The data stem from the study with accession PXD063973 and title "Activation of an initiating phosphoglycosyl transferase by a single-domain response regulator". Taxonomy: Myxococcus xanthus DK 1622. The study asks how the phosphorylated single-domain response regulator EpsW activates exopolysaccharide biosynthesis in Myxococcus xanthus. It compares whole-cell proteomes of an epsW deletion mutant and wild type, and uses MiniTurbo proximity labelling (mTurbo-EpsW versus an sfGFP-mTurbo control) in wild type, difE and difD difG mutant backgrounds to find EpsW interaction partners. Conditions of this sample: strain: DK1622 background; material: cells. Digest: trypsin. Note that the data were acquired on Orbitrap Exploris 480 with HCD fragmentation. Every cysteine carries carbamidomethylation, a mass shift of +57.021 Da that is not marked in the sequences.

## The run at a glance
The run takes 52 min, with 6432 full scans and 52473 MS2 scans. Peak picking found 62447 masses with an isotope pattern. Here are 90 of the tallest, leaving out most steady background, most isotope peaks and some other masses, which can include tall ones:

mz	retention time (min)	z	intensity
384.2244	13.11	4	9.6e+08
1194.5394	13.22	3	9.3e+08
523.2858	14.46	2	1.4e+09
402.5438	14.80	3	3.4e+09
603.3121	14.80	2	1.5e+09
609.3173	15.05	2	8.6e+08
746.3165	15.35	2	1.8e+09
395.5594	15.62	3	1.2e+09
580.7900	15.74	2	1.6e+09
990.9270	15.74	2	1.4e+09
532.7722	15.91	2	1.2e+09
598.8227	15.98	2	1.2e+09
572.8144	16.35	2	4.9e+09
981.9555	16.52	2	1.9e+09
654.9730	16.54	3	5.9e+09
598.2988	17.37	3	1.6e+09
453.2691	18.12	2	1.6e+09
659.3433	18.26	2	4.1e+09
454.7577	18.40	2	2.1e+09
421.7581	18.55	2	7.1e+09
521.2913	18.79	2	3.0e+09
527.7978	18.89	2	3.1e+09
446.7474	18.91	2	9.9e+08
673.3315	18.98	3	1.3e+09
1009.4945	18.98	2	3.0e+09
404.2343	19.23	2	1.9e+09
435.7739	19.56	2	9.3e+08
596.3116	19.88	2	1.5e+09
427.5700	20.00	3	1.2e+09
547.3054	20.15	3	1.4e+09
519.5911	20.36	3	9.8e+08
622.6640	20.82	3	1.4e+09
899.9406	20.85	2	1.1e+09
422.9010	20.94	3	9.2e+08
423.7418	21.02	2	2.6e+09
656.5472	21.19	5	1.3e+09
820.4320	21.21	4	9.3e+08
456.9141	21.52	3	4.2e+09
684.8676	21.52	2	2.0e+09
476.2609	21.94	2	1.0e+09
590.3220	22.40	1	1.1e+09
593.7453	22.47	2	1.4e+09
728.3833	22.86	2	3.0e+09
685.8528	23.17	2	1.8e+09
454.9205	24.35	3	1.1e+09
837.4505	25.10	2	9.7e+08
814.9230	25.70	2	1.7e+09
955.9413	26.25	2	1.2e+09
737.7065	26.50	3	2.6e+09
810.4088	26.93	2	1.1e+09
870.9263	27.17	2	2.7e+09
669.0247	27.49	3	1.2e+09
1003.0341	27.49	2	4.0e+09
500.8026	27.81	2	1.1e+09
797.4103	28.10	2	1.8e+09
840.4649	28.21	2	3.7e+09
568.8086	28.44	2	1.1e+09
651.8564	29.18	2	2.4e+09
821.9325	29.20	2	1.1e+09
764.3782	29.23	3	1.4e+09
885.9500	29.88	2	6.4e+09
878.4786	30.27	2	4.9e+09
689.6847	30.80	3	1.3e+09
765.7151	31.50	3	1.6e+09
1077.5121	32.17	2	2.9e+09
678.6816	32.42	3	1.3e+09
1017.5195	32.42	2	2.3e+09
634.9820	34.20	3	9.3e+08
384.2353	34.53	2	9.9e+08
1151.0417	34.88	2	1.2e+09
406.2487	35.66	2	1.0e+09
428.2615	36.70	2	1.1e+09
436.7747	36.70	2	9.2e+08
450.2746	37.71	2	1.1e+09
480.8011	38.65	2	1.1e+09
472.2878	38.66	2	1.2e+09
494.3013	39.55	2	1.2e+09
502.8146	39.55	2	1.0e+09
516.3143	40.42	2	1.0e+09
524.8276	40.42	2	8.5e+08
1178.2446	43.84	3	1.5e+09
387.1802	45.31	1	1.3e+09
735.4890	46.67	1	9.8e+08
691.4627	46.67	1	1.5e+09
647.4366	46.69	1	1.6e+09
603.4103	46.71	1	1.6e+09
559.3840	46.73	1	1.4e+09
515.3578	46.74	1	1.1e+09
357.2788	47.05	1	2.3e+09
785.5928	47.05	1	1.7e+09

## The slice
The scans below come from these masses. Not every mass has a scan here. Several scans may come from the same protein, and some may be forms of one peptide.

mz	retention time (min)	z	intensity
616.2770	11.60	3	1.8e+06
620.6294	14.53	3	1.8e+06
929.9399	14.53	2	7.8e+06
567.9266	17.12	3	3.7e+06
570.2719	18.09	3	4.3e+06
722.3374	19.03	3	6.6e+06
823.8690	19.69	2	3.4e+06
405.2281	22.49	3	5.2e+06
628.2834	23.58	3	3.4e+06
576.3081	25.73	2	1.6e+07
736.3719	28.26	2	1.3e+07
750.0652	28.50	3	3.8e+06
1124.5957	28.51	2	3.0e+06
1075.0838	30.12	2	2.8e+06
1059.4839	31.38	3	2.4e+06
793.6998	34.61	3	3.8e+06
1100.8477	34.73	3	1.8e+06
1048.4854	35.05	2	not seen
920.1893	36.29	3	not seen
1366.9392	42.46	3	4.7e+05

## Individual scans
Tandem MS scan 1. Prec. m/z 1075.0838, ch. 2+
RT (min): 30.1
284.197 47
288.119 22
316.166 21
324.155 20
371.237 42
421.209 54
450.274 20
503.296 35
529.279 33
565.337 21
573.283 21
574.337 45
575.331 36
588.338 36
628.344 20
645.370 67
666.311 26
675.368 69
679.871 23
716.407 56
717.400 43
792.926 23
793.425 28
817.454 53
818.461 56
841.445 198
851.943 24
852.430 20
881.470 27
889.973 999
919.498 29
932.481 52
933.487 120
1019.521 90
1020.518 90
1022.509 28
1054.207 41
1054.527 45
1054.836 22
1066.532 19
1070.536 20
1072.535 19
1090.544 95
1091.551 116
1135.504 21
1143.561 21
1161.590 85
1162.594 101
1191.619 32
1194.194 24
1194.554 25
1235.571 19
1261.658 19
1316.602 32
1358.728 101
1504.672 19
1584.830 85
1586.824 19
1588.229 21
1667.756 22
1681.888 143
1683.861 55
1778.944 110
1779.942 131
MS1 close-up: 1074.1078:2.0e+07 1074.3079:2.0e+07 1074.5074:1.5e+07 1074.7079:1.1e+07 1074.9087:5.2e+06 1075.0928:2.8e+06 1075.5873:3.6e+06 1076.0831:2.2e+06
Marked peaks:
588.338 → y6
675.368 → y7 +S
919.498 → y9 +MI
1358.728 → y14
679.871 → y14(2+)
1584.830 → y16 +PE
792.926 → y16(2+)
1681.888 → y17 +P
841.445 → y17(2+)
1778.944 → y18 +P
889.973 → y18(2+)
933.487 → y19(2+) +S
284.197 → b3 +AVL
565.337 → b6 +SPP
881.470 → y18-17(2+)
450.274 → b5-18
324.155 → internal PPE
421.209 → internal PPPE
793.425 → y16(2+) isotope
1779.942 → y18 isotope
First choice: AVLSPPPEPATAVMISPTGSVK
Conf.: 0.90

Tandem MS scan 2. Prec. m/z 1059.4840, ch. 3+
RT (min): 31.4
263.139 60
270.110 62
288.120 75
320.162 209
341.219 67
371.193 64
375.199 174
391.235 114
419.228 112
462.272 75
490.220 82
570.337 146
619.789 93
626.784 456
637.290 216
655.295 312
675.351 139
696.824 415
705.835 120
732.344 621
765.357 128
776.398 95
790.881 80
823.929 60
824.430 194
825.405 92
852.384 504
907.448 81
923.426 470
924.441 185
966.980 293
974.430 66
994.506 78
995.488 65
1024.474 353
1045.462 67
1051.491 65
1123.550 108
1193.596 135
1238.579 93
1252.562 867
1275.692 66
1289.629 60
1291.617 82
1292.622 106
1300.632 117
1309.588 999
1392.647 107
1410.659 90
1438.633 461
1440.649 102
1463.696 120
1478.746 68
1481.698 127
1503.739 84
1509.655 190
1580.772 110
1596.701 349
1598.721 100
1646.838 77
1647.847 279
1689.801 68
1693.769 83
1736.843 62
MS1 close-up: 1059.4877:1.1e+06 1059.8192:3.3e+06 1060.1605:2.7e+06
Marked peaks:
375.199 → y3 +AER
490.220 → y4 +D
637.290 → y5 +F
765.357 → y6 +Q
852.384 → y7 +S
923.426 → y8 +A
1024.474 → y9 +T
1252.562 → y11 +PM
626.784 → y11(2+)
655.295 → y12(2+) +G
1438.633 → y13 +E
1509.655 → y14 +A
1596.701 → y15 +S
263.139 → b2 +VY
320.162 → b3 +G
419.228 → b4 +V
675.351 → b7 +AGQ
776.398 → b8 +T
994.506 → b10 +FA
1123.550 → b11 +E
1238.579 → b12 +D
1309.588 → b13 +A
1410.659 → b14 +T
1481.698 → b15 +A
1580.772 → b16 +V
1291.617 → b13-18
1392.647 → b14-18
1463.696 → b15-18
391.235 → a4
270.110 → internal DAT-18
288.120 → internal DAT
1292.622 → b13-18 isotope
First choice: VYGVAGQTFAEDATAVSAEGPMTASQFDAER
Conf.: 0.99

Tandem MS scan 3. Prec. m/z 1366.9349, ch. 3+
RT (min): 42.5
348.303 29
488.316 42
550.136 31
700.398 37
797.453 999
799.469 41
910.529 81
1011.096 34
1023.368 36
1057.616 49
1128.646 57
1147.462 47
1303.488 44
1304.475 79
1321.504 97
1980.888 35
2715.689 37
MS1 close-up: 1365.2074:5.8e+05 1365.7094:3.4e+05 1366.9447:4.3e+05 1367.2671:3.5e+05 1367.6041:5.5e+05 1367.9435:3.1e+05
Marked peaks:
488.316 → y4
700.398 → y6 +PD
797.453 → y7 +P
910.529 → y8 +I
1057.616 → y9 +F
1128.646 → y10 +A
1321.504 → b13
1303.488 → b13-18
1304.475 → b13-17
First choice: DSTASNDNCEGGLPMIEYSPSN(deam)GEEEWAFIPPDLLSR
Conf.: 0.50
Alternatives: DSTASNDNCEGGLPMIEYSPSNGEEEWAFIPPDLLSR isolated at M+1, 0.05; none of these, 0.45

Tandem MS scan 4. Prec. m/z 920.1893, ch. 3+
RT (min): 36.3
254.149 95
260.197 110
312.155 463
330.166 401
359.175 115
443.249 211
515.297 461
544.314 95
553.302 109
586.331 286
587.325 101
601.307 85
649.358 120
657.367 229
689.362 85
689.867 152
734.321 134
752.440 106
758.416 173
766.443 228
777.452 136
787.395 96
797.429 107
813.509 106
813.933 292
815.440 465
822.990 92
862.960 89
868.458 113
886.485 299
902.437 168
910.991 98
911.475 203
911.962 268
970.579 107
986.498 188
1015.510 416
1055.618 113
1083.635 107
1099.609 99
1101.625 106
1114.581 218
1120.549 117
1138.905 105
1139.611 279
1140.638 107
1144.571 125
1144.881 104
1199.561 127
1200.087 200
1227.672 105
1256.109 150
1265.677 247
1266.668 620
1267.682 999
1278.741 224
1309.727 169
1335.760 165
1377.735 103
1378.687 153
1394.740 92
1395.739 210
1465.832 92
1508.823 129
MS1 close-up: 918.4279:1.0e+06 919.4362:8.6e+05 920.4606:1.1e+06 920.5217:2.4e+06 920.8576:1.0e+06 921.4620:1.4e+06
Marked peaks:
515.297 → y5
586.331 → y6 +A
657.367 → y7 +A
758.416 → y8 +T
815.440 → y9 +G
886.485 → y10 +A
1015.510 → y11 +E
1114.581 → y12 +V
1227.672 → y13 +L
1055.618 → y22(2+)
649.358 → b6
1278.741 → b12
1335.760 → b13 +G
766.443 → b15(2+) +PV
822.990 → b16(2+) +L
797.429 → y9-18
868.458 → y10-18
1309.727 → y14-17
544.314 → b5-18
254.149 → internal GPV
First choice: TLFSLSPKPPPIGPVLVEAGTAAGPVSR
Conf.: 0.90

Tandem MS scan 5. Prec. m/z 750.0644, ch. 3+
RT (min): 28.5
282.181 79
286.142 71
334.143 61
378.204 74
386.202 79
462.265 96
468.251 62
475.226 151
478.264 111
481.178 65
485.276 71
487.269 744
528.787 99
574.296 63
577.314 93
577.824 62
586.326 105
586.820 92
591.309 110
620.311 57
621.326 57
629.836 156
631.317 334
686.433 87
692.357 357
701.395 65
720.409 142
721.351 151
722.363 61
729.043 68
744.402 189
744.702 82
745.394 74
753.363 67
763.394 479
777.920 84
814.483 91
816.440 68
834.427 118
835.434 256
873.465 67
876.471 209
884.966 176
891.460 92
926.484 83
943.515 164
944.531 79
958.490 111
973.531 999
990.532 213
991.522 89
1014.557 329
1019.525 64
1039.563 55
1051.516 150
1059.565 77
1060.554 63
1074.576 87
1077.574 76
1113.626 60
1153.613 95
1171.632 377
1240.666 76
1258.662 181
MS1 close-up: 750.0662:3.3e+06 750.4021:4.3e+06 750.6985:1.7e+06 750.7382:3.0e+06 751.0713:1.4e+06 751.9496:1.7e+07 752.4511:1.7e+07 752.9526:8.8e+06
Marked peaks:
462.265 → y4
591.309 → y5 +E
692.357 → y6 +T
763.394 → y7 +A
876.471 → y8 +L
973.531 → y9 +P
487.269 → y9(2+)
1074.576 → y10 +T
1171.632 → y11 +P
586.326 → y11(2+)
1258.662 → y12 +S
629.836 → y12(2+)
378.204 → b3 +TLY
721.351 → b6 +SQQ
834.427 → b7 +L
891.460 → b8 +G
990.532 → b9 +V
745.394 → y7-18
478.264 → y9-18(2+)
528.787 → y10-18(2+)
1153.613 → y11-18
577.314 → y11-18(2+)
1240.666 → y12-18
621.326 → y12-17(2+)
282.181 → internal PLA
286.142 → internal SPT
First choice: TLYSQQLGVSPTPLATESISR
Conf.: 0.99

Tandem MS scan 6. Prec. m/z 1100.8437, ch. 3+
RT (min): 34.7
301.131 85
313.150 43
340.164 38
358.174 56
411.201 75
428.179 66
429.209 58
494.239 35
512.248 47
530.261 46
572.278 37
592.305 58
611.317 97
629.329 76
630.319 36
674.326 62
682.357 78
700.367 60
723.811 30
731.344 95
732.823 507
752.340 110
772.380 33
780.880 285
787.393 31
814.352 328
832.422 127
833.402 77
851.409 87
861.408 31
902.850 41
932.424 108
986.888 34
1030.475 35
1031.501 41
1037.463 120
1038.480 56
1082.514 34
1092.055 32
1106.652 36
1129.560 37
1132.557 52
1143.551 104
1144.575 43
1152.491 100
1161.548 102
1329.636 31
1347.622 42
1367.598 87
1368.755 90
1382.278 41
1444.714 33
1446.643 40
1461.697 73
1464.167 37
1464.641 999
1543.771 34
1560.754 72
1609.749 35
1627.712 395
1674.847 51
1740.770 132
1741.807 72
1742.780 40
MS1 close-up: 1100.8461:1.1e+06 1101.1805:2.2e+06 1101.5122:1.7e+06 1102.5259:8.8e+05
Marked peaks:
592.305 → y6
752.340 → y7 +C
851.409 → y8 +V
1037.463 → y10 +GE
1152.491 → y11 +D
1367.598 → y13 +SQ
1464.641 → y14 +P
732.823 → y14(2+)
1627.712 → y15 +Y
814.352 → y15(2+)
1740.770 → y16 +I
358.174 → b5
429.209 → b6 +A
530.261 → b7 +T
629.329 → b8 +V
700.367 → b9 +A
787.393 → b10 +S
1161.548 → b13 +CTL
1347.622 → b14 +W
1461.697 → b15 +N
1560.754 → b16 +V
833.402 → y8-18
1446.643 → y14-18
723.811 → y14-18(2+)
340.164 → b5-18
411.201 → b6-18
512.248 → b7-18
611.317 → b8-18
682.357 → b9-18
1030.475 → b12-18
1143.551 → b13-18
1329.636 → b14-18
301.131 → internal WN
313.150 → internal PSQ
428.179 → internal PSQD
First choice: TAGGAATVASCTLWNVIYPSQDGEVCSSTAAR
Conf.: 0.99

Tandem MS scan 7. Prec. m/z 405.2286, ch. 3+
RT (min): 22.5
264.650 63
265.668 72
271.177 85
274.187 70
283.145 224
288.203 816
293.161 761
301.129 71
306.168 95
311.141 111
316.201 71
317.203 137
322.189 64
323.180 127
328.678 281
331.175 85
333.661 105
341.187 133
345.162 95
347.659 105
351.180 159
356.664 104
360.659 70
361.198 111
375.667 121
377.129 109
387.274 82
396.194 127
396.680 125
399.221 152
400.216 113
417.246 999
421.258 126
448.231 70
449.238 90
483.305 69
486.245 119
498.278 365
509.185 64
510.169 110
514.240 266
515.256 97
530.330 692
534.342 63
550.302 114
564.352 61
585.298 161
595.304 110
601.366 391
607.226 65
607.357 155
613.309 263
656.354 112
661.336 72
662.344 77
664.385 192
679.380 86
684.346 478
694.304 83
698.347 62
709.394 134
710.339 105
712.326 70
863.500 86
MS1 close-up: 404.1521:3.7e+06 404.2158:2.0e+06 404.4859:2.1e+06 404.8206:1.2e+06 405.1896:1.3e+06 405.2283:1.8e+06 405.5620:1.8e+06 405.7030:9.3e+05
Marked peaks:
288.203 → y2 +LR
417.246 → y3 +E
530.330 → y4 +L
265.668 → y4(2+)
601.366 → y5 +A
863.500 → y7 +YV
351.180 → b4
514.240 → b5 +Y
613.309 → b6 +V
684.346 → b7 +A
399.221 → b8(2+) +L
271.177 → y2-17
400.216 → y3-17
595.304 → b6-18
323.180 → a4
486.245 → a5
656.354 → a7
301.129 → internal HY
First choice: GGVHYVALELR
Conf.: 0.99

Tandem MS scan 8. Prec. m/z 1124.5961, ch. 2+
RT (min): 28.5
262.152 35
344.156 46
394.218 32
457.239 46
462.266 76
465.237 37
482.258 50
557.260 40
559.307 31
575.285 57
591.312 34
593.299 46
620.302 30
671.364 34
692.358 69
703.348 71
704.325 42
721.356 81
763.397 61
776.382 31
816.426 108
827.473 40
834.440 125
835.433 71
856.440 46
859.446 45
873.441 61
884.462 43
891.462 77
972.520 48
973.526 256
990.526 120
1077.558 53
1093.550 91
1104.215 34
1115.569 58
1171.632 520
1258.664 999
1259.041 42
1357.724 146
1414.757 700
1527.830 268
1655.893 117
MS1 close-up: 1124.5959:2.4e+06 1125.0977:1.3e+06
Same neutral mass as scan 5, at another charge and at about the same time. Recurring here: scan 5's b9, y4, y5, y6, y7, y9, y11 and y12.
Marked peaks:
262.152 → y2 +SR
462.266 → y4 +SI
591.312 → y5 +E
692.358 → y6 +T
763.397 → y7 +A
973.526 → y9 +PL
1171.632 → y11 +PT
1258.664 → y12 +S
1357.724 → y13 +V
1414.757 → y14 +G
1527.830 → y15 +L
1655.893 → y16 +Q
465.237 → b4
593.299 → b5 +Q
721.356 → b6 +Q
834.440 → b7 +L
891.462 → b8 +G
990.526 → b9 +V
1077.558 → b10 +S
859.446 → y8-17
575.285 → b5-18
703.348 → b6-18
704.325 → b6-17
816.426 → b7-18
873.441 → b8-18
972.520 → b9-18
1115.569 → parent-18(2+)
344.156 → internal SQQ
457.239 → internal SQQL
First choice: TLYSQQLGVSPTPLATESISR
Conf.: 0.99

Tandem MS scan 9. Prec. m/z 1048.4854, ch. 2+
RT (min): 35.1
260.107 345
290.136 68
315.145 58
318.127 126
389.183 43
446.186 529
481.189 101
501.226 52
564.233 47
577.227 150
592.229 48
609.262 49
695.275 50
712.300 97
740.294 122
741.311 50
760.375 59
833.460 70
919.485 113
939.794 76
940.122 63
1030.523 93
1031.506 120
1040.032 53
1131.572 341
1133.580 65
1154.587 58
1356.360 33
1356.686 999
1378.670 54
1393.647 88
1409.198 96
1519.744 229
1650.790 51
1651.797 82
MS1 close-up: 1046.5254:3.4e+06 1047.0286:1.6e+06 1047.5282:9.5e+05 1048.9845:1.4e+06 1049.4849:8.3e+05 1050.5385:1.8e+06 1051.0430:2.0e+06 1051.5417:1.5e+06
Marked peaks:
919.485 → y9
1131.572 → y11 +PD
1356.686 → y13 +PQ
1519.744 → y14 +Y
760.375 → y14(2+)
1650.790 → y15 +M
260.107 → b2 +MQ
446.186 → b3 +W
577.227 → b4 +M
740.294 → b5 +Y
712.300 → a5
315.145 → internal QW
318.127 → internal WM
389.183 → internal YPQ
481.189 → internal WMY
1651.797 → y15 isotope
First choice: MQWMYPQPDSPEAALFGK
Conf.: 0.90

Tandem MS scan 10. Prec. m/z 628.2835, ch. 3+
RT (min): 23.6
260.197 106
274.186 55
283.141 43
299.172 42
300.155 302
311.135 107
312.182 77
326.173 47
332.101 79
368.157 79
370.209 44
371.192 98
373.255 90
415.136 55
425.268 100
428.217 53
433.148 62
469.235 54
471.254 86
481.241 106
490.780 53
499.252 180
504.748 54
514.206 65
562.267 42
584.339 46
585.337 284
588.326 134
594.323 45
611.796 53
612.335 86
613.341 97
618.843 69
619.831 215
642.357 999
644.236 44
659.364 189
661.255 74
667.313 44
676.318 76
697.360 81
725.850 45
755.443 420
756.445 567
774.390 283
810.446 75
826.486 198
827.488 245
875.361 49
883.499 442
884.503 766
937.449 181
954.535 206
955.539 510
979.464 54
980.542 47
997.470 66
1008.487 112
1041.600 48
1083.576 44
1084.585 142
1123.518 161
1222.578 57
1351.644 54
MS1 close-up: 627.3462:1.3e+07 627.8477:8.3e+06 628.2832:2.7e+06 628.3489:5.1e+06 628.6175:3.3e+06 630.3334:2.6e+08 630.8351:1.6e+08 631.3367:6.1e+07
Marked peaks:
312.182 → y2 +HR
425.268 → y3 +L
588.326 → y4 +Y
659.364 → y5 +A
774.390 → y6 +D
937.449 → y7 +Y
469.235 → y7(2+)
1008.487 → y8 +A
504.748 → y8(2+)
1123.518 → y9 +D
562.267 → y9(2+)
1222.578 → y10 +V
611.796 → y10(2+)
1351.644 → y11 +E
676.318 → y11(2+)
725.850 → y12(2+) +V
332.101 → b3 +CGN
433.148 → b4 +T
661.255 → b6 +VE
875.361 → b8 +VD
667.313 → y11-18(2+)
415.136 → b4-18
514.206 → b5-18
644.236 → b6-17
First choice: CGNTVEVDAYDAYLHR
Conf.: 0.99
Another precursor seems to contribute: GLEAGALGPDVVR/2 at m/z 627.35, with y2 274.186, b3 300.155, b4 371.192, y3 373.255, b5 428.217, b6 499.252, y5 585.337, b7 612.335, y6 642.357, y7 755.443, y9 883.499, y10 954.535, y11 1083.576

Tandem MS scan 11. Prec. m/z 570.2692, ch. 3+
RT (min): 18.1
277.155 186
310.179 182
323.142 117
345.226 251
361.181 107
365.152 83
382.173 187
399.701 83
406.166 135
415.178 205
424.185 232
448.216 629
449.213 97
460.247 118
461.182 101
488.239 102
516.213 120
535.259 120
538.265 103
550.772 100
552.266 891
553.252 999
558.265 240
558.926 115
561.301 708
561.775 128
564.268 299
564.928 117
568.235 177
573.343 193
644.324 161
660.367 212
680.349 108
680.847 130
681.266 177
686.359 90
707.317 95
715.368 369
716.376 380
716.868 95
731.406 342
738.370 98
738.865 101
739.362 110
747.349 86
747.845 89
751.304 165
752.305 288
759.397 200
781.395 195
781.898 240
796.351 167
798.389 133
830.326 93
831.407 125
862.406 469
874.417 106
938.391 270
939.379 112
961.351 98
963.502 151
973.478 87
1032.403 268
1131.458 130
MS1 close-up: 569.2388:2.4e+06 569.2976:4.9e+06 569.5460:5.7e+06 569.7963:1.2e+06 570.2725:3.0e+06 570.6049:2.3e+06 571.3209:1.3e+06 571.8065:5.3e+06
Marked peaks:
361.181 → y3 +EGR
448.216 → y4 +S
561.301 → y5 +I
660.367 → y6 +V
731.406 → y7 +A
963.502 → y9 +TM
550.772 → y10(2+) +H
747.349 → y13(2+) +TEY
424.185 → b7(2+)
365.152 → b6-17(2+)
830.326 → b7-17
415.178 → b7-18(2+)
1032.403 → b9-17
516.213 → b9-18(2+)
564.268 → parent-18(3+)
747.845 → y13(2+) isotope
First choice: QSTEYHTMAVISEGR
Conf.: 0.99

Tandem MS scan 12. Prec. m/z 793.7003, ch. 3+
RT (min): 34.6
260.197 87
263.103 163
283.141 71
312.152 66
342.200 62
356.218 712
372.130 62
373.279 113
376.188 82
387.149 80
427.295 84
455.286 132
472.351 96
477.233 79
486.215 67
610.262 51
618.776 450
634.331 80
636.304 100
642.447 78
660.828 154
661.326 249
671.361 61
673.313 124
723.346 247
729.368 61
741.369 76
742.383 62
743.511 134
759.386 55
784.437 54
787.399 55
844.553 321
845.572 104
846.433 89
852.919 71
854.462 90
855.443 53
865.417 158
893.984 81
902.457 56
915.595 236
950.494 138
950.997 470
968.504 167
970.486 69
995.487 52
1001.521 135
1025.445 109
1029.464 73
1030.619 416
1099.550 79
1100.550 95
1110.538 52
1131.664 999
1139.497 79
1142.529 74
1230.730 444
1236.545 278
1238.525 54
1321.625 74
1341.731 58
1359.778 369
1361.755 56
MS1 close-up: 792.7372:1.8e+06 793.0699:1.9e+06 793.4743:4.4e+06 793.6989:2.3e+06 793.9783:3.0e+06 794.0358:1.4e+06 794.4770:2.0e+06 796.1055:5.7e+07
Marked peaks:
636.304 → y5
723.346 → y6 +S
865.417 → y8 +AA
1025.445 → y9 +C
1139.497 → y10 +N
1236.545 → y11 +P
618.776 → y11(2+)
1029.464 → b9
1142.529 → b10 +L
610.262 → y11-17(2+)
283.141 → a2
First choice: FYQADFLSGLPNCAASFENAR isolated at M+1
Conf.: 0.90

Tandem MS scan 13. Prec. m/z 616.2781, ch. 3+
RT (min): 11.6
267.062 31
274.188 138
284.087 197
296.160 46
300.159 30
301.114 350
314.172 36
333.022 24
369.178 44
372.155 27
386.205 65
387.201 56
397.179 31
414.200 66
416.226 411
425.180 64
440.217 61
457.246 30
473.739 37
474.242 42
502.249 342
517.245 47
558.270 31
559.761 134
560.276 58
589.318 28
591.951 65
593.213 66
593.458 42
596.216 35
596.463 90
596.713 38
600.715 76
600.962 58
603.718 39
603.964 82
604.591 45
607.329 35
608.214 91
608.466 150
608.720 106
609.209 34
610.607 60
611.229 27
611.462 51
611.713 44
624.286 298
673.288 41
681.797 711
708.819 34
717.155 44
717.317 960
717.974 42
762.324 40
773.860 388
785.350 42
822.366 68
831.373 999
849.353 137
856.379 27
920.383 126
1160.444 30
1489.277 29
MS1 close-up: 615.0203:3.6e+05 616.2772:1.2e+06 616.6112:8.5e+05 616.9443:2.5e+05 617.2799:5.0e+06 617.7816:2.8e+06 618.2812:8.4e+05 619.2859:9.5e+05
Marked peaks:
274.188 → y2 +VR
416.226 → y7(2+)
473.739 → y8(2+) +N(deam)
502.249 → y9(2+) +G
559.761 → y10(2+) +D
624.286 → y11(2+) +E
681.797 → y12(2+) +D
717.317 → y13(2+) +A
773.860 → y14(2+) +L
831.373 → y15(2+) +D
301.114 → b3 +GQD
414.200 → b4 +L
386.205 → y3-17
673.288 → y12-17(2+)
822.366 → y15-18(2+)
284.087 → b3-17
610.607 → parent-17(3+)
300.159 → internal DLA
387.201 → internal RTE
474.242 → y8(2+) isotope
First choice: GQDLADEDGN(deam)GNRTEVR
Conf.: 0.98

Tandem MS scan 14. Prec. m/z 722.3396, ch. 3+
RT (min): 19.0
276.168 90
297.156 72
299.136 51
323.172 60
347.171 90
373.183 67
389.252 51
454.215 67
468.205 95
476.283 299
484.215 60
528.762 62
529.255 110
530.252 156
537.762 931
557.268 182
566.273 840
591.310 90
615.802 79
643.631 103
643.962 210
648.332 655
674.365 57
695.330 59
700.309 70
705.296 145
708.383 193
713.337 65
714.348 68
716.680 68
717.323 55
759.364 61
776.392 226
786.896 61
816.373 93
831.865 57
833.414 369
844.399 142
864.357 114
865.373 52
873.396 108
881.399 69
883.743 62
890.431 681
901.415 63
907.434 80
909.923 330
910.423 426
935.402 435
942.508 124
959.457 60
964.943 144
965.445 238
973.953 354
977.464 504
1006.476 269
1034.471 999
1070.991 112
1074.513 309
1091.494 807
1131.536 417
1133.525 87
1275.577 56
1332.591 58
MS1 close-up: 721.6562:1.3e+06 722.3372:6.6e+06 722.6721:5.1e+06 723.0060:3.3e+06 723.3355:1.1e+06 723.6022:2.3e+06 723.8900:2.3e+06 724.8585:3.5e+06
Marked peaks:
276.168 → y2 +TR
389.252 → y3 +L
476.283 → y4 +S
591.310 → y5 +D
648.332 → y6 +G
776.392 → y7 +Q
833.414 → y8 +G
890.431 → y9 +G
977.464 → y10 +S
1074.513 → y11 +P
537.762 → y11(2+)
1131.536 → y12 +G
566.273 → y12(2+)
615.802 → y13(2+) +V
786.896 → y16(2+) +RDA
844.399 → y17(2+) +D
909.923 → y18(2+) +M
973.953 → y19(2+) +Q
347.171 → b3 +AFQ
864.357 → b7
935.402 → b8 +A
468.205 → b8(2+)
1034.471 → b9 +V
1091.494 → b10 +G
1275.577 → b12 +PS
1332.591 → b13 +G
759.364 → y7-17
873.396 → y9-17
959.457 → y10-18
528.762 → y11-18(2+)
529.255 → y11-17(2+)
557.268 → y12-18(2+)
901.415 → y18-17(2+)
964.943 → y19-18(2+)
965.445 → y19-17(2+)
1006.476 → a9
299.136 → internal GPSG
484.215 → internal PSGGQG
910.423 → y18(2+) isotope
First choice: AFQMDRDAVGPSGGQGDSLTR
Conf.: 0.99

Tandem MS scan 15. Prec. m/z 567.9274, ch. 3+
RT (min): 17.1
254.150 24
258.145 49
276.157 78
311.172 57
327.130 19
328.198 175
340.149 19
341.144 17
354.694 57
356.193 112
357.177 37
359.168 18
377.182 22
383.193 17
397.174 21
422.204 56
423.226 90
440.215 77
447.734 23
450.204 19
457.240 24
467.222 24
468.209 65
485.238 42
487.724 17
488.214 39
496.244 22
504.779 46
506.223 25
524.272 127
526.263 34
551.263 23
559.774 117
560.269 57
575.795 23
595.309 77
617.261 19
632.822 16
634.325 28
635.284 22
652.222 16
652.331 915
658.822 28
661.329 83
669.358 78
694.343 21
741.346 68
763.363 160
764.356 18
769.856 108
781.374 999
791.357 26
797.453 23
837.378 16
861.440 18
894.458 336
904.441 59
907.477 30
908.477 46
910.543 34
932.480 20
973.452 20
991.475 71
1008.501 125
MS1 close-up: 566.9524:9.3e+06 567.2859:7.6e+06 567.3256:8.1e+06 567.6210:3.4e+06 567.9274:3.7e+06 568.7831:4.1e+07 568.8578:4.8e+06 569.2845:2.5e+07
Marked peaks:
354.694 → y5(2+)
526.263 → y8(2+) +EVD
575.795 → y9(2+) +V
632.822 → y10(2+) +N
661.329 → y11(2+) +G
741.346 → y12(2+) +C
769.856 → y13(2+) +G
652.331 → y11-18(2+)
First choice: YGCGNVEVDYRVDR
Conf.: 0.99
Another precursor seems to contribute: GANLEGATFEK/2 at m/z 568.78, with y2 276.157, b4 356.193, y3 423.226, b5 485.238, y4 524.272, y5 595.309, y7 781.374, y8 894.458, y9 1008.501

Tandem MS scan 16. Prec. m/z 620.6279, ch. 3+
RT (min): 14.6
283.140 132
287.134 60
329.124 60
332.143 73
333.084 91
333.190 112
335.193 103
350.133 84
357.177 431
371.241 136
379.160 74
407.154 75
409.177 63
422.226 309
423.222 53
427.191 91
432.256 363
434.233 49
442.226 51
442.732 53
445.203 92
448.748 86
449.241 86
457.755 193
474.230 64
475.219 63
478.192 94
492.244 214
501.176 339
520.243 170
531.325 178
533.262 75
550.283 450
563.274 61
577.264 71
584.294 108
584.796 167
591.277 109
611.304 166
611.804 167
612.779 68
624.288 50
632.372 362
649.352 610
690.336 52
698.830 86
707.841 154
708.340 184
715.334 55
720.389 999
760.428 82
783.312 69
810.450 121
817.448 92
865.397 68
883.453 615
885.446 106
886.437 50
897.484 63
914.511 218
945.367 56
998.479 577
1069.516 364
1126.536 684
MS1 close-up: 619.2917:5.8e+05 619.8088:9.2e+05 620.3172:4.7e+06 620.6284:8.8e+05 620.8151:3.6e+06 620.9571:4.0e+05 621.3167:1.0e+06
Marked peaks:
333.190 → y3 +SAR
432.256 → y4 +V
531.325 → y5 +V
632.372 → y6 +T
760.428 → y7 +Q
817.448 → y8 +G
914.511 → y9 +P
457.755 → y9(2+)
707.841 → y14(2+)
445.203 → b5
945.367 → b10
897.484 → y9-17
448.748 → y9-18(2+)
449.241 → y9-17(2+)
1069.516 → y11-17
698.830 → y14-18(2+)
427.191 → b5-18
283.140 → internal PGQ
287.134 → internal ASQ
333.084 → internal CGD
501.176 → internal PACGD
708.340 → y14(2+) isotope
First choice: GTASQPACGDPGQTVVSAR isolated at M+1
Conf.: 0.90

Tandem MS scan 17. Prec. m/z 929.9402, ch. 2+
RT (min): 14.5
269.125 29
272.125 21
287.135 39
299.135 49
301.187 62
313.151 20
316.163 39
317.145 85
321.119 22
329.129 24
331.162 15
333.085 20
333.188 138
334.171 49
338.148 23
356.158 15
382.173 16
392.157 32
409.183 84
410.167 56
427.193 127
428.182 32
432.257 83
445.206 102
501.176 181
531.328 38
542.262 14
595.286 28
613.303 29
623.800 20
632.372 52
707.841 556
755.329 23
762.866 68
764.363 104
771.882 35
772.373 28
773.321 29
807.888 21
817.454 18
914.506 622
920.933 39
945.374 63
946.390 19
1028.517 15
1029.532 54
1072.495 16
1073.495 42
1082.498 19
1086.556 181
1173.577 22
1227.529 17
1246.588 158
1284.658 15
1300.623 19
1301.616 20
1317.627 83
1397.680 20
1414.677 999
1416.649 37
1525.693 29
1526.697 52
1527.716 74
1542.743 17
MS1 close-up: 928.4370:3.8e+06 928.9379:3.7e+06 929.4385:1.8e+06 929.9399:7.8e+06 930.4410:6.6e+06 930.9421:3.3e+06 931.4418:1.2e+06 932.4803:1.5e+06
Marked peaks:
333.188 → y3 +SAR
432.257 → y4 +V
531.328 → y5 +V
632.372 → y6 +T
817.454 → y8 +GQ
914.506 → y9 +P
1029.532 → y10 +D
1086.556 → y11 +G
1246.588 → y12 +C
623.800 → y12(2+)
1317.627 → y13 +A
1414.677 → y14 +P
707.841 → y14(2+)
1542.743 → y15 +Q
771.882 → y15(2+)
317.145 → b4
445.206 → b5 +Q
542.262 → b6 +P
613.303 → b7 +A
773.321 → b8 +C
945.374 → b10 +GD
1526.697 → b16
316.163 → y3-17
1525.693 → y15-17
762.866 → y15-18(2+)
299.135 → b4-18
427.193 → b5-18
428.182 → b5-17
595.286 → b7-18
920.933 → parent-18(2+)
269.125 → internal ASQ-18
287.135 → internal ASQ
313.151 → internal SQP
329.129 → internal PAC
333.085 → internal CGD
501.176 → internal PACGD
First choice: GTASQPACGDPGQTVVSAR
Conf.: 0.99

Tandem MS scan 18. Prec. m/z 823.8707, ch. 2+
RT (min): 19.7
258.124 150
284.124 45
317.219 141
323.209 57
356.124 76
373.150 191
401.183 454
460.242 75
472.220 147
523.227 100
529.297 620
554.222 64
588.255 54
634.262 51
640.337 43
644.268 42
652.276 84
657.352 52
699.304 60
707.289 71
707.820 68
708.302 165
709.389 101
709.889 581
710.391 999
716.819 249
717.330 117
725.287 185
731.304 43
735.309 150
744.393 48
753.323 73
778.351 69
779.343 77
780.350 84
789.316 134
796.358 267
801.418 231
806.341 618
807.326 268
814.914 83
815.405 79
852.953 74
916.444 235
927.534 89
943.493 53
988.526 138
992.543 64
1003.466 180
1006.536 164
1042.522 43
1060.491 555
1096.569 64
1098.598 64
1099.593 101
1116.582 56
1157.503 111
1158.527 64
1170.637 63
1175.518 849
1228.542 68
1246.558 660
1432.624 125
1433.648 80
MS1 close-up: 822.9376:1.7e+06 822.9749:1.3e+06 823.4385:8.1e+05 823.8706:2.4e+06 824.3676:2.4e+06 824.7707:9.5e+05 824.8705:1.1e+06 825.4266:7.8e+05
Marked peaks:
317.219 → y3 +GIK
529.297 → y5 +PD
657.352 → y6 +Q
744.393 → y7 +S
801.418 → y8 +G
916.444 → y9 +D
1003.466 → y10 +S
1060.491 → y11 +G
1175.518 → y12 +D
588.255 → y12(2+)
1246.558 → y13 +A
1432.624 → y14 +W
716.819 → y14(2+)
401.183 → b3 +DVW
472.220 → b4 +A
644.268 → b6 +DG
731.304 → b7 +S
640.337 → y6-17
1157.503 → y12-18
1228.542 → y13-18
707.820 → y14-18(2+)
708.302 → y14-17(2+)
258.124 → internal WA
373.150 → internal WAD
First choice: DVWADGSDGSQPDGIK
Conf.: 0.99

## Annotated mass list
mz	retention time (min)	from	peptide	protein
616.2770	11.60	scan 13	GQDLADEDGN(deam)GNRTEVR	Uncharacterized protein (Q1DCK1)
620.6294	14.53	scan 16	GTASQPACGDPGQTVVSAR isolated at M+1	Uncharacterized protein (Q1DCK1)
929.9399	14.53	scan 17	GTASQPACGDPGQTVVSAR	Uncharacterized protein (Q1DCK1)
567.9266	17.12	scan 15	YGCGNVEVDYRVDR	Uncharacterized protein (Q1DCK1)
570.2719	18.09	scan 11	QSTEYHTMAVISEGR	Uncharacterized protein (Q1DCK1)
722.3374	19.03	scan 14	AFQMDRDAVGPSGGQGDSLTR	Uncharacterized protein (Q1DCK1)
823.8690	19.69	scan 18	DVWADGSDGSQPDGIK	Uncharacterized protein (Q1DCK1)
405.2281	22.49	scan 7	GGVHYVALELR	Uncharacterized protein (Q1DCK1)
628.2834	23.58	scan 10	CGNTVEVDAYDAYLHR	Uncharacterized protein (Q1DCK1)
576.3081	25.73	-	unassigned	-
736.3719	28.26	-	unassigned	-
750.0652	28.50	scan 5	TLYSQQLGVSPTPLATESISR	Uncharacterized protein (Q1DCK1)
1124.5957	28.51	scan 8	TLYSQQLGVSPTPLATESISR	Uncharacterized protein (Q1DCK1)
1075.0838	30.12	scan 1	AVLSPPPEPATAVMISPTGSVK	Uncharacterized protein (Q1DCK1)
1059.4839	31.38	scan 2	VYGVAGQTFAEDATAVSAEGPMTASQFDAER	Uncharacterized protein (Q1DCK1)
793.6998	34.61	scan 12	FYQADFLSGLPNCAASFENAR isolated at M+1	Uncharacterized protein (Q1DCK1)
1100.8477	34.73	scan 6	TAGGAATVASCTLWNVIYPSQDGEVCSSTAAR	Uncharacterized protein (Q1DCK1)
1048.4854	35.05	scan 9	MQWMYPQPDSPEAALFGK	Uncharacterized protein (Q1DCK1)
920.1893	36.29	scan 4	TLFSLSPKPPPIGPVLVEAGTAAGPVSR	Uncharacterized protein (Q1DCK1)
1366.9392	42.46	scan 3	DSTASNDNCEGGLPMIEYSPSN(deam)GEEEWAFIPPDLLSR (uncertain)	Uncharacterized protein (Q1DCK1), if the peptide is right

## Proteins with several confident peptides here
- Scans 1, 2, 4, 5, 6, 7, 8, 9, 10, 11, 12, 13, 14, 15, 16, 17 and 18: 15 peptides of Uncharacterized protein (MXAN_1365, Q1DCK1). These scans cover residues 696-712, 747-783, 861-902, 915-960, 1088-1108, 1158-1171, 1196-1214, 1282-1312, 1364-1395, 1398-1418 and 1423-1444 of its 1494 residues. Scan 3 may belong here too.